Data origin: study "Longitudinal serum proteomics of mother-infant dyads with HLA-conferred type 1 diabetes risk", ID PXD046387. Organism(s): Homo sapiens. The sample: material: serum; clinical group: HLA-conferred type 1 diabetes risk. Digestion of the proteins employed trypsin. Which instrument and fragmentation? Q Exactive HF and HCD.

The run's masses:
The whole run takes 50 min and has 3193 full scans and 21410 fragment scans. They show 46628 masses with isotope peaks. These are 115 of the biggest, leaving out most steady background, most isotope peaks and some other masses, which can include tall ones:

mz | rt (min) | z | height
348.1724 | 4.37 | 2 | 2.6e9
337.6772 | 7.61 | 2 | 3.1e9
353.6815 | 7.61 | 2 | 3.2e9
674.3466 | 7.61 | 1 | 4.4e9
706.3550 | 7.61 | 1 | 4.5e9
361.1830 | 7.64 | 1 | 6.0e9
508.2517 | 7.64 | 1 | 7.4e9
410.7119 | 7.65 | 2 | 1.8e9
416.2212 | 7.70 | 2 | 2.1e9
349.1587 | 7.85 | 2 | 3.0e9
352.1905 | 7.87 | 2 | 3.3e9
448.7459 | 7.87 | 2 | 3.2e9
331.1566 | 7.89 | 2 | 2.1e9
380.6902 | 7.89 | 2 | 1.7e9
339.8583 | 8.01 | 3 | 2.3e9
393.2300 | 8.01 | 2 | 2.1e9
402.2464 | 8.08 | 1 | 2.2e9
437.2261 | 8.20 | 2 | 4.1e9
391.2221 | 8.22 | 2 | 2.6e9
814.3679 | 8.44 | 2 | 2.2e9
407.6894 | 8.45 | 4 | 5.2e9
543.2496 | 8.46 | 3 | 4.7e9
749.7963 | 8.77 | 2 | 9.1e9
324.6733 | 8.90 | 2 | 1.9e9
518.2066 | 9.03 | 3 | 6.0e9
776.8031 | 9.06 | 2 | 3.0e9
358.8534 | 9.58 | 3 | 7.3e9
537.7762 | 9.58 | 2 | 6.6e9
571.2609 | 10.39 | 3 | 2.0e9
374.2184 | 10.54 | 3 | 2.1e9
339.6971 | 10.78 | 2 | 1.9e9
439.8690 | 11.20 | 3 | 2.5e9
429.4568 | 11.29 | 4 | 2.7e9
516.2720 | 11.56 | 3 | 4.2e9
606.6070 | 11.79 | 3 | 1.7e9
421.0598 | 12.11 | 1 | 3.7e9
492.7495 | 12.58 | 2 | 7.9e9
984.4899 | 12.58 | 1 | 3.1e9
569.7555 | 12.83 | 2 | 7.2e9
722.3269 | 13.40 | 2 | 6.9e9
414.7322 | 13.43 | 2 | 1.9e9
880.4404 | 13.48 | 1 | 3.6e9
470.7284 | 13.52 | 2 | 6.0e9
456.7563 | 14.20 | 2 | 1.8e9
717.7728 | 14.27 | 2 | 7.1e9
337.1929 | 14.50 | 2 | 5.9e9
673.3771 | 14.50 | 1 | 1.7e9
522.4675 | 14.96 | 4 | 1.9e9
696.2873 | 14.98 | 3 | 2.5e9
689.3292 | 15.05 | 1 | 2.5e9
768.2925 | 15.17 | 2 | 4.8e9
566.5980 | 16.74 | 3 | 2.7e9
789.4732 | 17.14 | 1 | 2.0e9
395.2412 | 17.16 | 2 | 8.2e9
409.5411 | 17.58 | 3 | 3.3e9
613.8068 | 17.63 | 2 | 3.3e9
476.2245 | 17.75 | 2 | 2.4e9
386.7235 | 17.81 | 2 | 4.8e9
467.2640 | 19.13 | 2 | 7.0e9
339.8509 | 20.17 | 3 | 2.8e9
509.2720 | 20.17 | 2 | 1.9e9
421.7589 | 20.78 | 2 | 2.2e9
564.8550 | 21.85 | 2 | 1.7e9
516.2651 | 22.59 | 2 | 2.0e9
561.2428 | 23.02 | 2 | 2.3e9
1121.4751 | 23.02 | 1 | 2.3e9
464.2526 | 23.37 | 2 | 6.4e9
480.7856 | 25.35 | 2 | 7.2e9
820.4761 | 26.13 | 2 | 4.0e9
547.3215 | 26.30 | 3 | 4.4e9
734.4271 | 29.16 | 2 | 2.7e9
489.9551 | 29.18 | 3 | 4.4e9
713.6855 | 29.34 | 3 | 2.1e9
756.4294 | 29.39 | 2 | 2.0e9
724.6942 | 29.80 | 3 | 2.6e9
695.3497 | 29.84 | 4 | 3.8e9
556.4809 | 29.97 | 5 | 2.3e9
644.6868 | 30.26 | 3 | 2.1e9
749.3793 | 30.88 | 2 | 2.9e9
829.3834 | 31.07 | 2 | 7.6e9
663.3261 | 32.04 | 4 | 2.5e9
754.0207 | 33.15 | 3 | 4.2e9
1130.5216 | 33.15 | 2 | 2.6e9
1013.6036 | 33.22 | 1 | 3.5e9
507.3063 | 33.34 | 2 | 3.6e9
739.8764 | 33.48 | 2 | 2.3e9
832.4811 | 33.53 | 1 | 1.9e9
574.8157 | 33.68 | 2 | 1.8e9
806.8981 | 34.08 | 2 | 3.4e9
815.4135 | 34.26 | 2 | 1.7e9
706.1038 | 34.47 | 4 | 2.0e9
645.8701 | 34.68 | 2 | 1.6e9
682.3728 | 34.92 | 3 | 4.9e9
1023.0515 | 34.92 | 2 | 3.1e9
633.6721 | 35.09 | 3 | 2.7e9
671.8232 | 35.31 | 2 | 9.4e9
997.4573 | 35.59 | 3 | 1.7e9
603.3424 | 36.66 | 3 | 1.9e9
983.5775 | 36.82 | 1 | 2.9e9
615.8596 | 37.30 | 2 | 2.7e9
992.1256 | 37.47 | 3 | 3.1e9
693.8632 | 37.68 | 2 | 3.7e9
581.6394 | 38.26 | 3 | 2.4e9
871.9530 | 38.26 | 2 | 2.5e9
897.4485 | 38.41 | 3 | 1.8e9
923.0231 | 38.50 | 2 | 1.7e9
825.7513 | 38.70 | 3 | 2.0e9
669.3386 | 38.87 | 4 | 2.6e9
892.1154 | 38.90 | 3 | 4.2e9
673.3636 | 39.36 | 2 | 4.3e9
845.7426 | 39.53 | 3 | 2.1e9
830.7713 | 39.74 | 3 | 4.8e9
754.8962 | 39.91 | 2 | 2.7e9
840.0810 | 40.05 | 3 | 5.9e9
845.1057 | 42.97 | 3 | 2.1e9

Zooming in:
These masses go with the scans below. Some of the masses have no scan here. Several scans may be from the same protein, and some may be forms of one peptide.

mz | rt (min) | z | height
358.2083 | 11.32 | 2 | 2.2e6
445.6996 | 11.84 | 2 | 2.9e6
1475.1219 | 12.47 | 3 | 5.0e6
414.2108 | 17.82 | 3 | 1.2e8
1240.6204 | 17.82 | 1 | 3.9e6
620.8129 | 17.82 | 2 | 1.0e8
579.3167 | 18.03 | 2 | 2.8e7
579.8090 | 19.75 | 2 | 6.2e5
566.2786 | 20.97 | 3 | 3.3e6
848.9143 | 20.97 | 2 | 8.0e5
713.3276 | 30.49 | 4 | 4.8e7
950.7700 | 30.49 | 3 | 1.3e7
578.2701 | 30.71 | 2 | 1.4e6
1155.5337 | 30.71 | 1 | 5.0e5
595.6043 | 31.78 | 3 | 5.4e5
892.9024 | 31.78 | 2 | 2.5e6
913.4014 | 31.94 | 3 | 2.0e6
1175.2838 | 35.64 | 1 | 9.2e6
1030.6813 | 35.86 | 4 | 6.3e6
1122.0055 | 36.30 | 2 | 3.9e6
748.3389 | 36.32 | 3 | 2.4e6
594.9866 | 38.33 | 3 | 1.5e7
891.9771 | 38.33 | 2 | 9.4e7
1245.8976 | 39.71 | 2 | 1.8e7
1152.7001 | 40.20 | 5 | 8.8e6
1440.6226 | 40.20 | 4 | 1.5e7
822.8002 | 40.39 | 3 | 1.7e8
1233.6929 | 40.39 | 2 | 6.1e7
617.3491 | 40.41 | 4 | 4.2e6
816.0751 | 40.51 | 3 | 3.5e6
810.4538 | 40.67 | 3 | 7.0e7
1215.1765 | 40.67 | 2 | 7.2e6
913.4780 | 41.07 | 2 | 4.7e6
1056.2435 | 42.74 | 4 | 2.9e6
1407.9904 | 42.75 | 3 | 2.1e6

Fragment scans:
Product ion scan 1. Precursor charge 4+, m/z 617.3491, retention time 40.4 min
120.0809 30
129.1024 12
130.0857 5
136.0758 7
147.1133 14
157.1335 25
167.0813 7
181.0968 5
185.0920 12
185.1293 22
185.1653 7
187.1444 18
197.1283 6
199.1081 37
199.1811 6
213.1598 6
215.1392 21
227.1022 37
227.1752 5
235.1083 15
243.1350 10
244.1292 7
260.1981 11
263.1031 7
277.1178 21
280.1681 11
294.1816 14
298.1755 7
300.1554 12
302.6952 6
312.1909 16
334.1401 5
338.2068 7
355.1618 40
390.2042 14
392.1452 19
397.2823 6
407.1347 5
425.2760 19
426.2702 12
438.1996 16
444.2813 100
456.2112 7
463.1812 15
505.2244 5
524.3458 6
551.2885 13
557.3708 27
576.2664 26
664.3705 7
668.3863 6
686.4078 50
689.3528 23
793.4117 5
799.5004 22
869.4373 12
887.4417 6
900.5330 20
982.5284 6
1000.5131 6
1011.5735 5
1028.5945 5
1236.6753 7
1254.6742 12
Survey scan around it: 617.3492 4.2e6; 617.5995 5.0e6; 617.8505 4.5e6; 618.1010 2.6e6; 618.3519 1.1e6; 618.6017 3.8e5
Assignments: y1 147.11 | y2 260.20 | y4 444.28 | y5 557.37 | y6 686.41 | y7 799.50 | y8 900.53 | y9 1028.59 | y11 1254.67 | b2 185.13 | b3 300.16 | b5 576.27 | b6 689.35 | b8 887.44 | y1-H2O 129.10 | y1-NH3 130.09 | y4-H2O 426.27 | y6-H2O 668.39 | y9-NH3 1011.57 | y11-H2O 1236.68 | b8-H2O 869.44 | b9-H2O 982.53 | a2 157.13 | int. PS-H2O 167.08 | int. PT-H2O 181.10 | int. PS 185.09 | int. IV-CO 185.17 | int. TI-CO 187.14 | int. VP 197.13 | int. PT 199.11 | int. II-CO 199.18 | int. IV 213.16 | int. TI 215.14 | int. PE 227.10 | int. II 227.18 | int. DF-CO 235.11 | int. EL 243.14 | int. DF 263.10 | int. FE 277.12 | int. IPS-H2O 280.17 | int. LPT-H2O 294.18 | int. IPS 298.18 | int. LPT 312.19 | int. ADF 334.14 | int. PEQ 355.16 | int. FEL 390.20 | int. DFE 392.15 | int. LPTI 425.28 | int. PEQT 456.21 | int. ADFE 463.18 | int. PTIIV 524.35 | F immonium 120.08
First choice: IADFELPTIIVPEQTIEIPSIK - firm, 99%

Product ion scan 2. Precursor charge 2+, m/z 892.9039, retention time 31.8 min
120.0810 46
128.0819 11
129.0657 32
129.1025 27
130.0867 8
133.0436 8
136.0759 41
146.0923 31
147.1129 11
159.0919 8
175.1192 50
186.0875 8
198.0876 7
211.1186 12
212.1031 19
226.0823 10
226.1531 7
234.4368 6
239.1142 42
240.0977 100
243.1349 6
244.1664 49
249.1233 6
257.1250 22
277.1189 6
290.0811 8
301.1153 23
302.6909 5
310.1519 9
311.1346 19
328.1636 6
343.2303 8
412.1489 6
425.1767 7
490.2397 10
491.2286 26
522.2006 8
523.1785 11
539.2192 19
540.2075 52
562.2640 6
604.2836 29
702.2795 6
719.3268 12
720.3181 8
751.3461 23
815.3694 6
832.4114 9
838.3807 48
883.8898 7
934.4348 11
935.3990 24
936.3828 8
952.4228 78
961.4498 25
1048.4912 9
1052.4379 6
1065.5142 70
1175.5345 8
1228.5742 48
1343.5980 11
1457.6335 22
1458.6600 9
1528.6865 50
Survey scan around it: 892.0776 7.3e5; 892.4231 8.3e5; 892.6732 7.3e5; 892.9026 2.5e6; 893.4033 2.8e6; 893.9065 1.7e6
Assignments: y1 175.12 | y3 490.24 | y4 604.28 | y5 751.35 | y6 838.38 | y7 952.42 | y8 1065.51 | y9 1228.57 | y10 1343.60 | y11 1457.63 | y12 1528.69 | b2 257.13 | b3 328.16 | y7-H2O 934.43 | y7-NH3 935.40 | y8-NH3 1048.49 | y11-H2O 2+ 720.32 | b2-H2O 239.11 | b2-NH3 240.10 | b3-H2O 310.15 | b3-NH3 311.13 | b4-NH3 425.18 | b5-H2O 539.22 | b5-NH3 540.21 | b6-H2O 702.28 | b7-H2O 815.37 | precursor-H2O 2+ 883.89 | int. AN 186.09 | int. AND 301.12 | F immonium 120.08 | Y immonium 136.08 | W immonium 159.09
First choice: QQANDYLNSFNWER - firm, 99%

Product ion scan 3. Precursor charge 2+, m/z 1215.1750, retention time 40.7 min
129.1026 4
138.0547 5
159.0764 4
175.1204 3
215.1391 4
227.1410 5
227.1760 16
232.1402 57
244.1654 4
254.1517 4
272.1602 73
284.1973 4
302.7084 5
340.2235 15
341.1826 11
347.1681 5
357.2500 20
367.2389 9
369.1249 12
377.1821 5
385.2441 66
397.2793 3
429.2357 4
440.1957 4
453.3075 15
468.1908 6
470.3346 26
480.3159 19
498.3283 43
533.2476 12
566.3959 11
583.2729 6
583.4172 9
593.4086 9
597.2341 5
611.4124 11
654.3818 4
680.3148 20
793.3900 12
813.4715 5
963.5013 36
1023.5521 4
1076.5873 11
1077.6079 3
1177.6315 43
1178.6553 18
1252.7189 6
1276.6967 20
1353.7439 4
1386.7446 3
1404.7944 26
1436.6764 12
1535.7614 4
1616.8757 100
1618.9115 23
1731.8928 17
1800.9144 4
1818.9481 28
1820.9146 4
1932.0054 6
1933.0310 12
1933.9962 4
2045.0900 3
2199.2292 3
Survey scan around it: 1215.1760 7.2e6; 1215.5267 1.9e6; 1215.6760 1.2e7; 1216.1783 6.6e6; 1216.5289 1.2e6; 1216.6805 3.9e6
Assignments: y1 175.12 | y2 232.14 | y3 347.17 | y4 533.25 | y5 680.31 | y6 793.39 | y8 963.50 | y9 1076.59 | y10 1177.63 | y11 1276.70 | y12 1404.79 | y14 1616.88 | y15 1731.89 | y16 1818.95 | y17 1932.01 | y18 2045.09 | b2 159.08 | b3 272.16 | b4 385.24 | b5 498.33 | b6 611.41 | b8 813.47 | b12 1252.72 | b13 1353.74 | y16-H2O 1800.91 | b3-H2O 254.15 | b4-H2O 367.24 | b5-H2O 480.32 | b6-H2O 593.41 | a3 244.17 | a4 357.25 | a5 470.33 | a6 583.42 | int. TI 215.14 | int. LL 227.18 | int. GLL 284.20 | int. PDK 341.18 | int. GLLL 397.28 | int. LLSD 429.24 | int. PDKVTI 654.38
First choice: TGLLLLSDPDKVTIGLLFWDGR - firm, 99%

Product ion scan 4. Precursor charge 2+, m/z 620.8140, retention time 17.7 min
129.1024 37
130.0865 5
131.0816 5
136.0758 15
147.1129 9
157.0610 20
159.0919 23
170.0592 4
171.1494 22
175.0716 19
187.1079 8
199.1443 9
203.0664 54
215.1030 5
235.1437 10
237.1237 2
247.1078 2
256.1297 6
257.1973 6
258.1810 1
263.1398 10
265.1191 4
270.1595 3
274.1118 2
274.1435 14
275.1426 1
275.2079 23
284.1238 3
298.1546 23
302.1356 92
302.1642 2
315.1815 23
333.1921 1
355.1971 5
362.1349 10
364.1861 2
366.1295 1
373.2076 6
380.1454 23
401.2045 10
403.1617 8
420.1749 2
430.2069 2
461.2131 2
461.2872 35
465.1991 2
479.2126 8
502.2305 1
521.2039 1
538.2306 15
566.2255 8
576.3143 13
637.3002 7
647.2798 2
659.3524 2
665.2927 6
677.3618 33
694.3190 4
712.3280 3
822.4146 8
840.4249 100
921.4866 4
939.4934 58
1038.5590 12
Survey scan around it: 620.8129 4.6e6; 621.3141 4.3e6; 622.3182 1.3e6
Assignments: y1 147.11 | y2 275.21 | y3 461.29 | y4 576.31 | y5 677.36 | y6 840.42 | y7 939.49 | y8 1038.56 | b2 203.07 | b3 302.14 | b4 401.20 | y1-H2O 129.10 | y1-NH3 130.09 | y2-H2O 257.20 | y2-NH3 258.18 | y5-H2O 659.35 | y6-H2O 822.41 | y7-H2O 921.49 | b3-H2O 284.12 | a2 175.07 | a3 274.14 | a4 373.21 | int. VV-CO 171.15 | int. DV-CO 187.11 | int. VV 199.14 | int. DV 215.10 | int. VY-CO 235.14 | int. YT-CO 237.12 | int. YT-H2O 247.11 | int. VY 263.14 | int. YT 265.12 | int. WK 315.18 | int. YTD-H2O 362.13 | int. VYT 364.19 | int. YTD 380.15 | int. TDW 403.16 | int. DWK 430.21 | int. VYTD 479.21 | int. YTDW 566.23 | Y immonium 136.08 | W immonium 159.09
First choice: SDVVYTDWKK - firm, 99%

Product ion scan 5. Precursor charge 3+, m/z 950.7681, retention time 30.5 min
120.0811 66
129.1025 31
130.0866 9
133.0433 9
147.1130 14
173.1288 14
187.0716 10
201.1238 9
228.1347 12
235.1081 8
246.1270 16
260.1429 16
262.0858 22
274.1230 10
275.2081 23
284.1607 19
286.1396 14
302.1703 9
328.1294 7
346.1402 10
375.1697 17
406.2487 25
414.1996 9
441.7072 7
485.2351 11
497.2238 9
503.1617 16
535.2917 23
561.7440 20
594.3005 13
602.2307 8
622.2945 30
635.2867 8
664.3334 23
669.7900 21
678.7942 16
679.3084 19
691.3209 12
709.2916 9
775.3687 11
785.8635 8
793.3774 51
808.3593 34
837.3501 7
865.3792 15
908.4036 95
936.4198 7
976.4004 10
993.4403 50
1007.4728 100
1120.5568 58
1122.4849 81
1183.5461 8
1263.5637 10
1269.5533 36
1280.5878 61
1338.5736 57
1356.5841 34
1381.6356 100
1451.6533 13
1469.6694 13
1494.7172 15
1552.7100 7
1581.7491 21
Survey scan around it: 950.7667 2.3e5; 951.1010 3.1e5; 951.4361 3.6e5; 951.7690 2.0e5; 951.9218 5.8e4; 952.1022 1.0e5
Assignments: y1 147.11 | y2 275.21 | y3 406.25 | y4 535.29 | y5 664.33 | y6 793.38 | y7 908.40 | y8 1007.47 | y9 1120.56 | y10 1280.59 | y11 1381.64 | y11 2+ 691.32 | y12 1494.72 | y13 1581.75 | y20 2+ 1183.55 | b2 187.07 | b3 286.14 | b4 414.20 | b5 485.24 | b6 622.29 | b8 808.36 | b9 865.38 | b10 993.44 | b10 2+ 497.22 | b11 1122.48 | b11 2+ 561.74 | b12 1269.55 | b13 1356.58 | b13 2+ 678.79 | b14 1469.67 | b15 2+ 785.86 | y1-H2O 129.10 | y1-NH3 130.09 | y6-H2O 775.37 | y10-NH3 1263.56 | b13-H2O 1338.57 | b13-H2O 2+ 669.79 | b14-H2O 1451.65 | b15-H2O 1552.71 | a6 594.30 | int. SI-CO 173.13 | int. SI 201.12 | int. VQ 228.13 | int. FS 235.11 | int. C[Carbamidomethyl]L-CO 246.13 | int. MK 260.14 | int. TC[Carbamidomethyl] 262.09 | int. C[Carbamidomethyl]L 274.12 | int. SIT-H2O 284.16 | int. SIT 302.17 | int. ITC[Carbamidomethyl] 375.17 | int. DEEE 503.16 | F immonium 120.08 | C(cam) immonium 133.04
First choice: ADVQAHGEGQEFSITC[Carbamidomethyl]LVDEEEMKK - firm, 99%

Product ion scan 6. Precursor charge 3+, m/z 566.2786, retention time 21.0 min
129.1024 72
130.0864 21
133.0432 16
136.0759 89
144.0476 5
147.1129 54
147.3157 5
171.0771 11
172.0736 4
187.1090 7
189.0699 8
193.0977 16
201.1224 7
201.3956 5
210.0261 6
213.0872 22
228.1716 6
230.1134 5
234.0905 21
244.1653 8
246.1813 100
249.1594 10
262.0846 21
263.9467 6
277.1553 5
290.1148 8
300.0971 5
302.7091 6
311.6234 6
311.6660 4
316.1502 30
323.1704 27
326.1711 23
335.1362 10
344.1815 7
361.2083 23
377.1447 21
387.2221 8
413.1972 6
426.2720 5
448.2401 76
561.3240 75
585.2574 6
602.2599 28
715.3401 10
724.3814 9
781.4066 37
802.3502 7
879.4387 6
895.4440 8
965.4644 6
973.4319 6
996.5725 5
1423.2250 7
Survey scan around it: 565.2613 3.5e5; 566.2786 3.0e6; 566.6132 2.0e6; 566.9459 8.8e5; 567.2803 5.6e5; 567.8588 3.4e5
Assignments: y1 147.11 | y2 246.18 | y3 361.21 | y4 448.24 | y5 561.32 | y6 724.38 | y7 781.41 | y8 895.44 | b2 262.08 | b5 602.26 | b6 715.34 | b9 973.43 | y1-H2O 129.10 | y1-NH3 130.09 | y2-H2O 228.17 | y3-NH3 344.18 | y9-NH3 965.46 | a1 133.04 | a2 234.09 | int. LS 201.12 | int. PD 213.09 | int. YI-CO 249.16 | int. YI 277.16 | int. DLS 316.15 | int. PDL 326.17 | int. NGY 335.14 | Y immonium 136.08
First choice: C[Carbamidomethyl]TKPDLSNGYISDVK - firm, 99%

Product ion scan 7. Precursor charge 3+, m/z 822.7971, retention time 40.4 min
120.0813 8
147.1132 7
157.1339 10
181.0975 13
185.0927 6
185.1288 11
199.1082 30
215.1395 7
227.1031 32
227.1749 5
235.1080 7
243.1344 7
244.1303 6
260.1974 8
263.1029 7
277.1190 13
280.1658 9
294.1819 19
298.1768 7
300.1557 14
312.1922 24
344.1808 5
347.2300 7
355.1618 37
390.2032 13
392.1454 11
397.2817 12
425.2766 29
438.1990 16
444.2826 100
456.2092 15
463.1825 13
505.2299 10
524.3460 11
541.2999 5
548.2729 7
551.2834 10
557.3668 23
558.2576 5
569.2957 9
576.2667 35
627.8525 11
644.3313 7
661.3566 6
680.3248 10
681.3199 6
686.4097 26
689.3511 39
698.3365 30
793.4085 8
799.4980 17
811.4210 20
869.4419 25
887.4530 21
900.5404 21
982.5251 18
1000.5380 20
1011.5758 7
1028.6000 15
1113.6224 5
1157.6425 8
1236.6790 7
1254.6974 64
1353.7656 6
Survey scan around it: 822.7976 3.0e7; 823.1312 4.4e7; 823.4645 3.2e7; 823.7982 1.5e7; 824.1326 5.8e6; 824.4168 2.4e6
Same neutral mass as scan 1, at another charge and at about the same time. The peaks in common include that scan's y2, y4, y5, y6, y7, y8, y9 and y11.
Assignments: y1 147.11 | y2 260.20 | y3 347.23 | y4 444.28 | y5 557.37 | y6 686.41 | y7 799.50 | y8 900.54 | y9 1028.60 | y10 1157.64 | y11 1254.70 | y11 2+ 627.85 | y12 1353.77 | b2 185.13 | b3 300.16 | b5 576.27 | b6 689.35 | b8 887.45 | b9 1000.54 | b10 1113.62 | y9-NH3 1011.58 | y11-H2O 1236.68 | b5-H2O 558.26 | b8-H2O 869.44 | b9-H2O 982.53 | a2 157.13 | a5 548.27 | a6 661.36 | int. PT-H2O 181.10 | int. PS 185.09 | int. PT 199.11 | int. TI 215.14 | int. PE 227.10 | int. II 227.17 | int. DF-CO 235.11 | int. EL 243.13 | int. DF 263.10 | int. FE 277.12 | int. IPS-H2O 280.17 | int. LPT-H2O 294.18 | int. IPS 298.18 | int. LPT 312.19 | int. TIE 344.18 | int. PEQ 355.16 | int. FEL 390.20 | int. DFE 392.15 | int. LPTI 425.28 | int. PEQT 456.21 | int. ADFE 463.18 | int. DFEL 505.23 | int. PTIIV 524.35 | int. PEQTI 569.30 | int. PEQTIE 698.34 | F immonium 120.08
First choice: IADFELPTIIVPEQTIEIPSIK - firm, 99%

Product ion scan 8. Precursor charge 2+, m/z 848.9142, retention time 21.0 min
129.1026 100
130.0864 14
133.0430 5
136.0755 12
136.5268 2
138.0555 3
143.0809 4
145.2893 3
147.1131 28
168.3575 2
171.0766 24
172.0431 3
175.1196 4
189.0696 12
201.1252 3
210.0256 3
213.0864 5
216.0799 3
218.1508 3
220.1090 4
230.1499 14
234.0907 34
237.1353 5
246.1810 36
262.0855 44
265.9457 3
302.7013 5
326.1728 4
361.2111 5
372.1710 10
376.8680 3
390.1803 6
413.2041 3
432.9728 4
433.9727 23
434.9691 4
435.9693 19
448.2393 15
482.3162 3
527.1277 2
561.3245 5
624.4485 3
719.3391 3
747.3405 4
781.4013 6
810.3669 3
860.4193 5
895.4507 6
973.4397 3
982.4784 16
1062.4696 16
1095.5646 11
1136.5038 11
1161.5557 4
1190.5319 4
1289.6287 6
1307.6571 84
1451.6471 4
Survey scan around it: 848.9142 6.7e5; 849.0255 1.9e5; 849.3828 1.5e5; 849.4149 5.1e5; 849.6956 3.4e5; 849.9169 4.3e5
Same neutral mass as scan 6, in a different charge state and at about the same time. The peaks in common include that scan's b9, y1, y2, y3, y4, y5, y7 and y8.
Assignments: y1 147.11 | y2 246.18 | y3 361.21 | y4 448.24 | y5 561.32 | y7 781.40 | y8 895.45 | y9 982.48 | y10 1095.56 | y12 1307.66 | b2 262.09 | b3 390.18 | b9 973.44 | b10 1136.50 | b13 1451.65 | y1-H2O 129.10 | y1-NH3 130.09 | y12-H2O 1289.63 | b3-H2O 372.17 | a1 133.04 | a2 234.09 | int. LS 201.13 | int. PD 213.09 | int. TK 230.15 | int. PDL 326.17 | int. PDLS 413.20 | Y immonium 136.08
First choice: C[Carbamidomethyl]TKPDLSNGYISDVK - firm, 99%

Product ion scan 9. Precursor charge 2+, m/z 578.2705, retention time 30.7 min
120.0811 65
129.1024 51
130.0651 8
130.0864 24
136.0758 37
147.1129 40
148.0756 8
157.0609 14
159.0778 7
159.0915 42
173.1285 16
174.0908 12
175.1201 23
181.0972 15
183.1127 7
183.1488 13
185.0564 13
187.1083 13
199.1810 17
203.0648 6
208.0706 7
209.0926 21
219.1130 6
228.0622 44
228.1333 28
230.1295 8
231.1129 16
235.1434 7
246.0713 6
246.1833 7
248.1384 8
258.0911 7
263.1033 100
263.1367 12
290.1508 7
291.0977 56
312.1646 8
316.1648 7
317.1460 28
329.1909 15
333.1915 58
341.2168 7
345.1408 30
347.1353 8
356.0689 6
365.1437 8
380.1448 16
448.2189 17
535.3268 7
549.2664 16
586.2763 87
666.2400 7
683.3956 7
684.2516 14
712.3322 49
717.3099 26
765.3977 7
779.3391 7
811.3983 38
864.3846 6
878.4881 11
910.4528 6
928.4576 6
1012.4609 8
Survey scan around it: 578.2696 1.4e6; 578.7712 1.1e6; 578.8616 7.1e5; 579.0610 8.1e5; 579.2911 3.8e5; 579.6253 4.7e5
Assignments: y1 147.11 | y2 333.19 | y3 448.22 | y4 549.27 | y5 712.33 | y6 811.40 | b2 246.07 | b3 345.14 | y1-H2O 129.10 | y1-NH3 130.09 | y2-NH3 316.16 | b2-H2O 228.06 | a3 317.15 | int. YTD 380.14 | Y immonium 136.08 | W immonium 159.09
First choice: [Carbamyl]-SDVVYTDWK - good, 90%

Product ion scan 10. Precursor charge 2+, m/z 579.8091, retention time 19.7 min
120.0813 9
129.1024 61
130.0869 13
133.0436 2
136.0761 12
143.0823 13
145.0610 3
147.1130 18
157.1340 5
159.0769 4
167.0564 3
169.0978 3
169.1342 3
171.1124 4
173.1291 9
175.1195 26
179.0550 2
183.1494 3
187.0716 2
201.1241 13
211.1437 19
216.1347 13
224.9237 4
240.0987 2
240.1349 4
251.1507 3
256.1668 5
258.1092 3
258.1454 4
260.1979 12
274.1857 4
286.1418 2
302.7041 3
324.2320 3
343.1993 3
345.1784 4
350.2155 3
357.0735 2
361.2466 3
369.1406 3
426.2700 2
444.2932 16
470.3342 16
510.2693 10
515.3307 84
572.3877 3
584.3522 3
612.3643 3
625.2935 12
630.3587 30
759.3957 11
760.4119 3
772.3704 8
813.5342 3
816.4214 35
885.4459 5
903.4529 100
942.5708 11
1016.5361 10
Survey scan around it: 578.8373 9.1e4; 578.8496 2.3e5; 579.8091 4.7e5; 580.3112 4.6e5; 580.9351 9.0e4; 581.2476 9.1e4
Assignments: y1 175.12 | y2 274.19 | y4 444.29 | y5 515.33 | y6 630.36 | y7 759.40 | y8 816.42 | y9 903.45 | y10 1016.54 | b2 143.08 | b3 256.17 | b4 343.20 | b10 885.45 | int. SG 145.06 | int. GE-CO 159.08 | int. GL 171.11 | int. IS-CO 173.13 | int. GE 187.07 | int. IS 201.12 | int. ISG-H2O 240.13 | int. ISG 258.15
First choice: AAISGEN[Deamidated]AGLVR - firm, 99%

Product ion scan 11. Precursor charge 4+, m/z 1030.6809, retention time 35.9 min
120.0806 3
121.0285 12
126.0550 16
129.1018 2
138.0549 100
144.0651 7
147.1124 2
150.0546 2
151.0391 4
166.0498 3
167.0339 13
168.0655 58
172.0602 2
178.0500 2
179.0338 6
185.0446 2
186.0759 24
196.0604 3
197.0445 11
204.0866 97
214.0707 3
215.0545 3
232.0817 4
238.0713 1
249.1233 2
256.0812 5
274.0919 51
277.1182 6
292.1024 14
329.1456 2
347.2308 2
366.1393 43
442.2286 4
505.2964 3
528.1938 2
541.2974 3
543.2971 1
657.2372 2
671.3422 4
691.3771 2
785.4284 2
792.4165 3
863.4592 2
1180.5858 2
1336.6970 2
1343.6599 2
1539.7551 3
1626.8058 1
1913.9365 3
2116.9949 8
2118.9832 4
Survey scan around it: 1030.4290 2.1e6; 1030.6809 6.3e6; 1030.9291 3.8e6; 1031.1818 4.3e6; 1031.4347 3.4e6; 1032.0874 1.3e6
Assignments: y1 147.11 | y3 347.23 | y5 505.30 | y6 691.38 | y7 792.42 | y8 863.46 | y12 1336.70 | b2 277.12 | y1-H2O 129.10 | a2 249.12 | ox HexNAc fragment 138.05 | ox HexNAc fragment 144.07 | ox HexNAc-2H2O 168.07 | ox HexNAc-H2O 186.08 | ox HexNAc 204.09 | ox NeuAc-H2O 274.09 | ox NeuAc 292.10 | ox HexHexNAc 366.14 | ox Hex2HexNAc 528.19 | ox HexHexNAcNeuAc 657.24 | Y0 1913.94 | Y1 2116.99 | F immonium 120.08
First choice: FEVDSPVYN[Glycan:HexNAc4Hex5NeuAc2]ATWSASLK selected as M+1 - good, 90%

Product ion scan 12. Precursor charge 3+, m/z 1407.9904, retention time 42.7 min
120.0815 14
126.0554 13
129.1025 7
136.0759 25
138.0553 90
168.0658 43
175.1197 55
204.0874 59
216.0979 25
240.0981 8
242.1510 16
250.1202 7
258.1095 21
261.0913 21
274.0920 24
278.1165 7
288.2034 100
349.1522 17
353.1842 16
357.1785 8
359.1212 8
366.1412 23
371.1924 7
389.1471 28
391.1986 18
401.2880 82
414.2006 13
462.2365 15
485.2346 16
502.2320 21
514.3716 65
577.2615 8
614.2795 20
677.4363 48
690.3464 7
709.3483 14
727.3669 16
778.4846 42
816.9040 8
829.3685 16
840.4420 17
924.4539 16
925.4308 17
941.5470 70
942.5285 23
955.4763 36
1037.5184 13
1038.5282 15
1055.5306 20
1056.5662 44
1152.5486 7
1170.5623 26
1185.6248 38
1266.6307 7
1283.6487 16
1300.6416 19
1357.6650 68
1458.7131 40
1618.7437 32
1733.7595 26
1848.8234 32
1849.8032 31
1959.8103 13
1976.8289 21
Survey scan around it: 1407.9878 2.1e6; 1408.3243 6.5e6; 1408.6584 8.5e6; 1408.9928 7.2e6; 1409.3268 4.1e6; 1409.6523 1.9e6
Assignments: y1 175.12 | y2 288.20 | y3 401.29 | y4 514.37 | y5 677.44 | y6 778.48 | y7 941.55 | y8 1056.57 | y9 1185.62 | y10 1300.64 | y11 1357.67 | y12 1458.71 | y13 1618.74 | y14 1733.76 | b2 216.10 | b4 414.20 | b8 829.37 | b10 1055.53 | b11 1170.56 | b12 1283.65 | b9-NH3 925.43 | b10-H2O 1037.52 | b11-H2O 1152.55 | b12-NH3 1266.63 | int. QE-H2O 240.10 | int. QI 242.15 | int. QE 258.11 | int. ME 261.09 | int. ANY 349.15 | int. QEL-H2O 353.18 | int. IQD 357.18 | int. QDD 359.12 | int. QEL 371.19 | int. MEQ 389.15 | int. NYL 391.20 | int. IANY 462.24 | int. QIQD 485.23 | int. LMEQ 502.23 | int. PTGTQE 614.28 | Y immonium 136.08 | b10-H2O isotope 1038.53
First choice: TNPTGTQELLDIANYLMEQIQDDC[Carbamidomethyl]TGDEDYTYLILR - firm, 99%

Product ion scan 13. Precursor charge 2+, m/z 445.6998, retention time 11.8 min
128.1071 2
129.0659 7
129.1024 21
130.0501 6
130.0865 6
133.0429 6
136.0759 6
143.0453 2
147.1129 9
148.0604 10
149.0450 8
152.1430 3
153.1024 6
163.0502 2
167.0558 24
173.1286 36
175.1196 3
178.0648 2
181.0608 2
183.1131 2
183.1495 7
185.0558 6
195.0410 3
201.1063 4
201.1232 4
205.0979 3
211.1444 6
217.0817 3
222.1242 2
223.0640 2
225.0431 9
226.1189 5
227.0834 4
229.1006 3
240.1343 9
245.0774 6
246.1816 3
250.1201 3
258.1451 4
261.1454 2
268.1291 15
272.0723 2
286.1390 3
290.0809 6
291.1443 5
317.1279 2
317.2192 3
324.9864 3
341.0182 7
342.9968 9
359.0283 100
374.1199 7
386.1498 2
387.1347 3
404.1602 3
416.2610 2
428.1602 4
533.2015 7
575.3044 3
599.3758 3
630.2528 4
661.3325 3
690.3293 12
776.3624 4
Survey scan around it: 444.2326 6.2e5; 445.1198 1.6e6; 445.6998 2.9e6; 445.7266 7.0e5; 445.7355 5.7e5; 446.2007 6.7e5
Assignments: y1 148.06 | y2 261.15 | b3 404.16 | b4 533.20 | b5 630.25 | y1-H2O 130.05 | b2-H2O 226.12 | b3-H2O 386.15 | b3-NH3 387.13 | C(cam) immonium 133.04
First choice: DKC[Carbamidomethyl]EPLE - speculative, 35%

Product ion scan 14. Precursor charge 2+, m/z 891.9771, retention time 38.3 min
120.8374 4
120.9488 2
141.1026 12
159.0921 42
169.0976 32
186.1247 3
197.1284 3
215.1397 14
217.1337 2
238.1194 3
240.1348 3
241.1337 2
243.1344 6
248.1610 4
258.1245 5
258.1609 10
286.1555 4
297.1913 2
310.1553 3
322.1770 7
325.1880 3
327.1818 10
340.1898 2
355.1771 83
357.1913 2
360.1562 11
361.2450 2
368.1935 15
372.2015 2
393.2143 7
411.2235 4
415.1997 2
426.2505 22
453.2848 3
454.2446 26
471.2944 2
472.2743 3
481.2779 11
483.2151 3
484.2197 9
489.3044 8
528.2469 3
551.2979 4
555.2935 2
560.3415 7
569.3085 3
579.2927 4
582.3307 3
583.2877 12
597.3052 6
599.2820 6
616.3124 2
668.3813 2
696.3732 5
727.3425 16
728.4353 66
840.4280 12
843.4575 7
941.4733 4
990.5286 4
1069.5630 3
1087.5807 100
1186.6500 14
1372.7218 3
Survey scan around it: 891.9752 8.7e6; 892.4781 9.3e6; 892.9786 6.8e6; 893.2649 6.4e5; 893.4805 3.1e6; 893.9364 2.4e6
Assignments: y2 248.16 | y3 361.25 | y4 489.30 | y5 560.34 | y7 728.44 | y8 843.46 | y9 990.53 | y10 1087.58 | y11 1186.65 | y12 1372.72 | b2 243.13 | b3 340.19 | b4 411.22 | b5 597.31 | b6 696.37 | y4-H2O 471.29 | y4-NH3 472.27 | y10-H2O 1069.56 | b3-H2O 322.18 | b4-H2O 393.21 | b5-H2O 579.29 | a2 215.14 | a5 569.31 | a6 668.38 | int. PA-CO 141.10 | int. PA 169.10 | int. VP 197.13 | int. PAA 240.13 | int. AW 258.12 | int. WV-CO 258.16 | int. WV 286.16 | int. PAW 355.18 | int. AWV 357.19 | int. PFD 360.16 | int. PAAQ 368.19 | int. PAWV 454.24 | int. PAAQI 481.28 | int. PFDPA 528.25 | int. PAWVP 551.30 | int. PFDPAA 599.28 | W immonium 159.09
First choice: EIPAWVPFDPAAQITK - firm, 99%

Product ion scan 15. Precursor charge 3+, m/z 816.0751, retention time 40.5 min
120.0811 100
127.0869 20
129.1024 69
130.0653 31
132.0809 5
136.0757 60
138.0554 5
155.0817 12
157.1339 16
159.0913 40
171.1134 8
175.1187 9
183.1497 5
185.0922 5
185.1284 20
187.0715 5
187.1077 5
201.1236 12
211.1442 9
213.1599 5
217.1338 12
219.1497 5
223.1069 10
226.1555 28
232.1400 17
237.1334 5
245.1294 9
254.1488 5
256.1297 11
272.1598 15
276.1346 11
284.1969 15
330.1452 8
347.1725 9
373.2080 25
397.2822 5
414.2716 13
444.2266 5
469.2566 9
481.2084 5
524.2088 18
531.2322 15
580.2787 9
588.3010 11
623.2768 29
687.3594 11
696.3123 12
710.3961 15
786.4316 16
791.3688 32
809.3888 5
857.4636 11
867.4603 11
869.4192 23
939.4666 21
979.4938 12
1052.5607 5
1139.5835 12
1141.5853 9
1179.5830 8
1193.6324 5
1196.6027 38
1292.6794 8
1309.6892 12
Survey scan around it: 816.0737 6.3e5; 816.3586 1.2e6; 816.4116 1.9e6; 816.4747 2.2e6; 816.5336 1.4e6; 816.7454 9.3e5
Assignments: y1 175.12 | y3 469.26 | y5 710.40 | y7 939.47 | y8 1052.56 | y9 1139.58 | y10 1196.60 | y11 1309.69 | b4 524.21 | b5 623.28 | b7 791.37 | y10-NH3 1179.58 | int. AFQ 347.17 | int. PAFQ 444.23 | F immonium 120.08
First choice: [Carbamyl]-HVEDVPAFQALGSLNDLQFFR - fair, 70%

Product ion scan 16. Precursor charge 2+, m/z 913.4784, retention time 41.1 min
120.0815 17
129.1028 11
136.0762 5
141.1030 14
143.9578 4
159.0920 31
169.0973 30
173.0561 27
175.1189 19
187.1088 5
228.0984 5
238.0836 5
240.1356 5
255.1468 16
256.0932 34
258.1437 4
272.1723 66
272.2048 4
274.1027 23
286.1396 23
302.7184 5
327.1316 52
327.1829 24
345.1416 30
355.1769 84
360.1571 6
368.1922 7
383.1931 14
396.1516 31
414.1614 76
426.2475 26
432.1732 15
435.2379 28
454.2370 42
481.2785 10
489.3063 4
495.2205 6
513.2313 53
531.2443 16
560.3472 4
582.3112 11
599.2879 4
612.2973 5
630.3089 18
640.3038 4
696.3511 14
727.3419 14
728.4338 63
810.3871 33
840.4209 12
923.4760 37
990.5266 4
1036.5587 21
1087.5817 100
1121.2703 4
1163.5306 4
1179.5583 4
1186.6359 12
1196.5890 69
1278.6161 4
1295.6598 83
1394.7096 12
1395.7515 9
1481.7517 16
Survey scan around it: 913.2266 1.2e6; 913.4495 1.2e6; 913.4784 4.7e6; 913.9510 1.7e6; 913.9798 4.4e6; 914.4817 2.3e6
Compared with scan 14, this peptide measures about 43.00 Da heavier. The peaks in common include that scan's y4, y5, y7, y9, y10 and y11. Shifted by that mass: that scan's b2 to 286.14, b3 to 383.19, b4 to 454.24, b5 to 640.30.
Assignments: y4 489.31 | y5 560.35 | y7 728.43 | y9 990.53 | y10 1087.58 | y11 1186.64 | b1 173.06 | b2 286.14 | b3 383.19 | b4 454.24 | b5 640.30 | y1-H2O 129.10 | a2 258.14 | int. PAA 240.14 | int. PAW 355.18 | int. PFD 360.16 | int. PAAQ 368.19 | int. PAAQI 481.28 | int. PFDPAA 599.29 | F immonium 120.08 | W immonium 159.09
First choice: [Carbamyl]-EIPAWVPFDPAAQITK - good, 90%

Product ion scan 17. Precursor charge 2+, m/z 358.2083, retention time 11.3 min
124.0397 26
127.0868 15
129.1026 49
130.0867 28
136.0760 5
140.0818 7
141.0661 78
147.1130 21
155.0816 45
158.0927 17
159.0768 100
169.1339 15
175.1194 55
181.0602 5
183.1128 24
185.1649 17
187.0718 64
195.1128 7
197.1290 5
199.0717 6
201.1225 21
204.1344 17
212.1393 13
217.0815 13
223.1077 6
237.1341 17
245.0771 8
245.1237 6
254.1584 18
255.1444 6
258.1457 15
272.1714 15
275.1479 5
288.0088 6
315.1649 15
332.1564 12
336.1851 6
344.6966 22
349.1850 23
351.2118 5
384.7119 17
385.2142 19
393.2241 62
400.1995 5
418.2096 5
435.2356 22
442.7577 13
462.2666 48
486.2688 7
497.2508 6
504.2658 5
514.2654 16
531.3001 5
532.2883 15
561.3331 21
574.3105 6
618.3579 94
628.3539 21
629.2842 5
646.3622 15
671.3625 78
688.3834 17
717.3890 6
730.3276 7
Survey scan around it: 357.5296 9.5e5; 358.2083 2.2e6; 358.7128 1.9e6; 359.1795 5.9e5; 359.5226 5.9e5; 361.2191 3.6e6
Assignments: y1 175.12 | y3 349.19 | y4 462.27 | y5 561.33 | y6 618.36 | b2 155.08 | y1-NH3 158.09 | y2-NH3 245.12 | y3-NH3 332.16 | a2 127.09
First choice: PGVLSSR - firm, 98%

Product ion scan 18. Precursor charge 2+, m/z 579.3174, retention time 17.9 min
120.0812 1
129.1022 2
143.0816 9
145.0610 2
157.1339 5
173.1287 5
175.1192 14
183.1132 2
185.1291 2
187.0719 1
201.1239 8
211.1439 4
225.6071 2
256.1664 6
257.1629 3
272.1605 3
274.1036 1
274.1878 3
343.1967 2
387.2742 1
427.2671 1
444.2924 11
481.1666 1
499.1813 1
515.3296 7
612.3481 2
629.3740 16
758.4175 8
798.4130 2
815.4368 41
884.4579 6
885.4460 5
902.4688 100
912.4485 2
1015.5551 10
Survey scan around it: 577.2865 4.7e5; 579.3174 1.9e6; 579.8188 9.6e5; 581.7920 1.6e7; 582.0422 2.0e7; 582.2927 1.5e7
Against scan 10, the neutral mass is about 0.98 Da lighter. The peaks in common include that scan's b2, b3, b4, y1, y2, y4 and y5. Shifted by that mass: scan 10's b10 to 884.46, y6 to 629.37, y7 to 758.42, y8 to 815.44, y9 to 902.47.
Assignments: y1 175.12 | y2 274.19 | y3 387.27 | y4 444.29 | y5 515.33 | y6 629.37 | y7 758.42 | y8 815.44 | y9 902.47 | y10 1015.56 | b2 143.08 | b3 256.17 | b4 343.20 | b10 884.46 | y2-NH3 257.16 | y4-NH3 427.27 | y6-NH3 612.35 | y8-NH3 798.41 | y9-NH3 885.45 | int. SG 145.06 | int. AI-CO 157.13 | int. IS-CO 173.13 | int. IS-H2O 183.11 | int. AI 185.13 | int. GE 187.07 | int. IS 201.12 | int. AIS 272.16 | int. SGE 274.10
First choice: AAISGENAGLVR - firm, 99%

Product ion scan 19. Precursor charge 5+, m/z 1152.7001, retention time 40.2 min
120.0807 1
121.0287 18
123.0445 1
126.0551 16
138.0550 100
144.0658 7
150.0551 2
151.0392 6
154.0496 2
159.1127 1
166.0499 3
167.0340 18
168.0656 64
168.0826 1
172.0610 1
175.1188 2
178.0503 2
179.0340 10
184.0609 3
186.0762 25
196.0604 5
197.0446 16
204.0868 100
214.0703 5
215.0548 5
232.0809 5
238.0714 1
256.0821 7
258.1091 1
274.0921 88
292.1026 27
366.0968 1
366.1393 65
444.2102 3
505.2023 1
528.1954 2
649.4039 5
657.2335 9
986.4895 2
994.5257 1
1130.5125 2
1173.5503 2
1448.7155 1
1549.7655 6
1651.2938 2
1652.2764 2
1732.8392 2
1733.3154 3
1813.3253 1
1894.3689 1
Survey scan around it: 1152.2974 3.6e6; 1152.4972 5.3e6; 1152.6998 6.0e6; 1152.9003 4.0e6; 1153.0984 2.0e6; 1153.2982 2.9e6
Assignments: -
First choice: unassigned

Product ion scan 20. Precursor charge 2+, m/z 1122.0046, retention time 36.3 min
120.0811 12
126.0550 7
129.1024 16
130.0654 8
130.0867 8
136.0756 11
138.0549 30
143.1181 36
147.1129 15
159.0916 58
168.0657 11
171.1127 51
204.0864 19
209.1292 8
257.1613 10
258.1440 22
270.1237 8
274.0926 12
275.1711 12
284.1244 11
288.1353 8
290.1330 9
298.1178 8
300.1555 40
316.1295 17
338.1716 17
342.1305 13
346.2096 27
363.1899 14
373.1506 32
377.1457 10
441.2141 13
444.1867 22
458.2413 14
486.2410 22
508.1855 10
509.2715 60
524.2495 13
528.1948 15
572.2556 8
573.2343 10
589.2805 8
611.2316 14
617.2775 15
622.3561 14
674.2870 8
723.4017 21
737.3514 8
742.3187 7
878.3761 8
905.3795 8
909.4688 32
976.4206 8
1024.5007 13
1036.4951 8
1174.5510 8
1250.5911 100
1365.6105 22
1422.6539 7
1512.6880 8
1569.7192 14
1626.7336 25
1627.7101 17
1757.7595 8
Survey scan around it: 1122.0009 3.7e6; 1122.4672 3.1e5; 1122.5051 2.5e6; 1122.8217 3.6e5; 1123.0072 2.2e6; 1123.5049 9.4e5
Assignments: y1 147.11 | y2 275.17 | y3 346.21 | y4 509.27 | y5 622.36 | y6 723.40 | y8 909.47 | y9 1024.50 | y11 1250.59 | y12 1365.61 | y13 1512.69 | y14 1569.72 | y15 1626.73 | y16 1757.76 | b2 171.11 | b3 300.16 | b4 486.24 | b5 617.28 | b6 674.29 | b8 878.38 | y1-H2O 129.10 | y1-NH3 130.09 | y2-H2O 257.16 | y2-NH3 258.14 | a2 143.12 | a4 458.24 | a5 589.28 | int. EW-CO 288.14 | int. EW-H2O 298.12 | int. EW 316.13 | int. DPE 342.13 | int. GGFD 377.15 | int. PEDGE 528.19 | F immonium 120.08 | Y immonium 136.08 | W immonium 159.09
First choice: GLEWMGGFDPEDGETIYAQK - firm, 99%

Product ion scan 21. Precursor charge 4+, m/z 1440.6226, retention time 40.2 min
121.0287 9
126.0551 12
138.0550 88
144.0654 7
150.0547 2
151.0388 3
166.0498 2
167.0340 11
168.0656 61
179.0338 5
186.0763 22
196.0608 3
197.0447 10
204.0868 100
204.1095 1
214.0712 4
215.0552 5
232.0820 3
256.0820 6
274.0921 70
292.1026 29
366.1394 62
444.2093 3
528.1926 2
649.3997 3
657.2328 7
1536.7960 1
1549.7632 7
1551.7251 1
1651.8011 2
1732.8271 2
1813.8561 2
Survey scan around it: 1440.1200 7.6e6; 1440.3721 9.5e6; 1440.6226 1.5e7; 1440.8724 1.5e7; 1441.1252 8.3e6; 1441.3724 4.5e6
Assignments: -
First choice: no confident match

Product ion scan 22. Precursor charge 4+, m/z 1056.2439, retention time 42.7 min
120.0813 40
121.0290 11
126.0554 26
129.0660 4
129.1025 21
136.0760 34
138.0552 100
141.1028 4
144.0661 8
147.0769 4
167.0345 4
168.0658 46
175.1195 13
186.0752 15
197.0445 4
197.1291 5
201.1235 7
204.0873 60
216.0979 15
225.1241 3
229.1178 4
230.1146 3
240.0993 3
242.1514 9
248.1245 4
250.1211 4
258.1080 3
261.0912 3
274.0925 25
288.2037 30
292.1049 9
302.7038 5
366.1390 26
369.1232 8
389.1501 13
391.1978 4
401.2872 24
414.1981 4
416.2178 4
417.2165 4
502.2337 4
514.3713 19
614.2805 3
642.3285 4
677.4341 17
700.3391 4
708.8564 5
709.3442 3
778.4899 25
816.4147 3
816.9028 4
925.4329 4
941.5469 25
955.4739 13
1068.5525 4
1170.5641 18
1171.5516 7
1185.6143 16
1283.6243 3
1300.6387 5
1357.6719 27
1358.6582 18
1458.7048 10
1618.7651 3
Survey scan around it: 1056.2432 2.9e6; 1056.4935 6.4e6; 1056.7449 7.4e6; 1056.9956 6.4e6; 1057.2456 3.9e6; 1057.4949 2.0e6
The same neutral mass as scan 12, at another charge and at about the same time. The peaks in common include scan 12's y4, y5, y6, y7, y9, y10, y11 and y12.
Assignments: y1 175.12 | y2 288.20 | y3 401.29 | y4 514.37 | y5 677.43 | y6 778.49 | y7 941.55 | y9 1185.61 | y10 1300.64 | y11 1357.67 | y12 1458.70 | b2 216.10 | b4 414.20 | b11 1170.56 | b9-NH3 925.43 | int. MEQ 389.15 | int. NYL 391.20 | int. LMEQ 502.23 | int. PTGTQE 614.28 | Y immonium 136.08
First choice: TNPTGTQELLDIANYLMEQIQDDC[Carbamidomethyl]TGDEDYTYLILR - good, 90%

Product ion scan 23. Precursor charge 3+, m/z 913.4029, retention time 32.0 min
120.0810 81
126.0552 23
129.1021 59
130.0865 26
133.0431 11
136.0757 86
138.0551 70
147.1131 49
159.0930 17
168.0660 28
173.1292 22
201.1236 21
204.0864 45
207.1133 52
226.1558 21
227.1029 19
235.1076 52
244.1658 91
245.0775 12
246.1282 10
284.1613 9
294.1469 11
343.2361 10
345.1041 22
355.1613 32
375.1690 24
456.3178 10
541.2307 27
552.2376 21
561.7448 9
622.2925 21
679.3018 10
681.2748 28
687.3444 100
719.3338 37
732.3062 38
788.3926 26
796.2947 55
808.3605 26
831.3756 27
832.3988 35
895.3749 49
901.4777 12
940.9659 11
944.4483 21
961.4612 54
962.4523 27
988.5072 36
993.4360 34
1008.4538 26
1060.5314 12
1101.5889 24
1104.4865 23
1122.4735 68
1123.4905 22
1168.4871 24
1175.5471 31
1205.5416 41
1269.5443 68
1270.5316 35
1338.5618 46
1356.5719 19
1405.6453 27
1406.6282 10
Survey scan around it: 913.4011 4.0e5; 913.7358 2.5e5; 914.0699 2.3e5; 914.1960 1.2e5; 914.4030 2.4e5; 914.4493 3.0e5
Against scan 5, this peptide measures about 112.10 Da lighter. The peaks in common include scan 5's b6, b8, b10, b11, b11 2+, b12, b13 and y1. Moved by the same mass: that scan's y3 to 294.15 (y2 here), y5 to 552.24 (y4 here), y6 to 681.27 (y5 here), y7 to 796.29 (y6 here), y8 to 895.37 (y7 here).
Assignments: y1 147.11 | y2 294.15 | y4 552.24 | y5 681.27 | y6 796.29 | y7 895.37 | y8 1008.45 | y9 1168.49 | b6 622.29 | b8 808.36 | b10 993.44 | b11 1122.47 | b11 2+ 561.74 | b12 1269.54 | b13 1356.57 | y1-H2O 129.10 | y1-NH3 130.09 | y6-CH4SO 732.31 | y7-CH4SO 831.38 | y10-CH4SO 1205.54 | y12-CH4SO 1405.65 | b11-H2O 1104.49 | b13-H2O 1338.56 | int. ITC[Carbamidomethyl] 375.17 | F immonium 120.08 | C(cam) immonium 133.04
First choice: ADVQAHGEGQEFSITC[Carbamidomethyl]LVDEEEM[Oxidation]K - firm, 99%

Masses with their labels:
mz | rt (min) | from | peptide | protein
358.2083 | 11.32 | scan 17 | PGVLSSR | ITIH4 (or a close relative)
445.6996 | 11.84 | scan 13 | DKC[Carbamidomethyl]EPLE (only a guess) | ORM1 (or a close relative), if the peptide is right
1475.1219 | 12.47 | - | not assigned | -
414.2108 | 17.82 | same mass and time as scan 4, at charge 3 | SDVVYTDWKK | ORM1
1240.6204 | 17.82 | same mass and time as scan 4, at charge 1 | SDVVYTDWKK | ORM1
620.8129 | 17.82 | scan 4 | SDVVYTDWKK | ORM1
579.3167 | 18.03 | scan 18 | AAISGENAGLVR | ITIH1
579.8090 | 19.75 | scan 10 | AAISGEN[Deamidated]AGLVR | ITIH1
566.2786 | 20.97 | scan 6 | C[Carbamidomethyl]TKPDLSNGYISDVK | F13B
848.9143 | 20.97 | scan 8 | C[Carbamidomethyl]TKPDLSNGYISDVK | F13B
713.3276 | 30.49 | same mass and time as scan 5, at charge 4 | ADVQAHGEGQEFSITC[Carbamidomethyl]LVDEEEMKK | ITIH1
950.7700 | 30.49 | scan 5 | ADVQAHGEGQEFSITC[Carbamidomethyl]LVDEEEMKK | ITIH1
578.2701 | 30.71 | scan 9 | [Carbamyl]-SDVVYTDWK | ORM1
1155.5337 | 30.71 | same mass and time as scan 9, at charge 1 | [Carbamyl]-SDVVYTDWK | ORM1
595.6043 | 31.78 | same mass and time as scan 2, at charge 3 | QQANDYLNSFNWER | APOB
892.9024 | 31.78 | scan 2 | QQANDYLNSFNWER | APOB
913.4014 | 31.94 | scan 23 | ADVQAHGEGQEFSITC[Carbamidomethyl]LVDEEEM[Oxidation]K | ITIH1
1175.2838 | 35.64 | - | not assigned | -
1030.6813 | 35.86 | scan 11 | FEVDSPVYN[Glycan:HexNAc4Hex5NeuAc2]ATWSASLK selected as M+1 | APOB
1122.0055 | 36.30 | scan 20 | GLEWMGGFDPEDGETIYAQK | IGHV1-24
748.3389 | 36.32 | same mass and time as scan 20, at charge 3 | GLEWMGGFDPEDGETIYAQK | IGHV1-24
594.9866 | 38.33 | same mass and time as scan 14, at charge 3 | EIPAWVPFDPAAQITK | AZGP1
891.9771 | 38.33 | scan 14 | EIPAWVPFDPAAQITK | AZGP1
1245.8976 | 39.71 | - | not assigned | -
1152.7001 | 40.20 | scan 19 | not assigned | -
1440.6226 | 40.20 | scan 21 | not assigned | -
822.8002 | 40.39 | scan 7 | IADFELPTIIVPEQTIEIPSIK | APOB
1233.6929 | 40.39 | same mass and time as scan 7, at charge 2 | IADFELPTIIVPEQTIEIPSIK | APOB
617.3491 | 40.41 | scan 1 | IADFELPTIIVPEQTIEIPSIK | APOB
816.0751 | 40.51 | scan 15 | [Carbamyl]-HVEDVPAFQALGSLNDLQFFR (uncertain) | AZGP1, if the peptide is right
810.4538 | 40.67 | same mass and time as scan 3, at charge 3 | TGLLLLSDPDKVTIGLLFWDGR | ITIH4
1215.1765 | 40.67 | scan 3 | TGLLLLSDPDKVTIGLLFWDGR | ITIH4
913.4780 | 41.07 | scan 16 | [Carbamyl]-EIPAWVPFDPAAQITK | AZGP1
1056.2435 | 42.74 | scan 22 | TNPTGTQELLDIANYLMEQIQDDC[Carbamidomethyl]TGDEDYTYLILR | APOB
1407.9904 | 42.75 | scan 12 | TNPTGTQELLDIANYLMEQIQDDC[Carbamidomethyl]TGDEDYTYLILR | APOB

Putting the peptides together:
- Scans 1, 2, 7, 11, 12 and 22: 4 peptides of Apolipoprotein B-100 (APOB, P04114). These scans cover residues 455-490, 2120-2133, 3847-3868 and 3887-3903 of its 4563 residues.
- Scans 3 and 17: 2 peptides of Inter-alpha-trypsin inhibitor heavy chain H4 (ITIH4, Q14624). These scans cover residues 662-668 and 832-853 of its 930 residues. 1 of the peptides could also come from a close relative.
- Scans 4 and 9: 2 peptides of Alpha-1-acid glycoprotein 1 (ORM1, P02763). These scans cover residues 171-180 of its 201 residues. Scan 13 may belong here too.
- Scans 5, 10, 18 and 23: 3 peptides of Inter-alpha-trypsin inhibitor heavy chain H1 (ITIH1, P19827). These scans cover residues 126-137 and 525-549 of its 911 residues.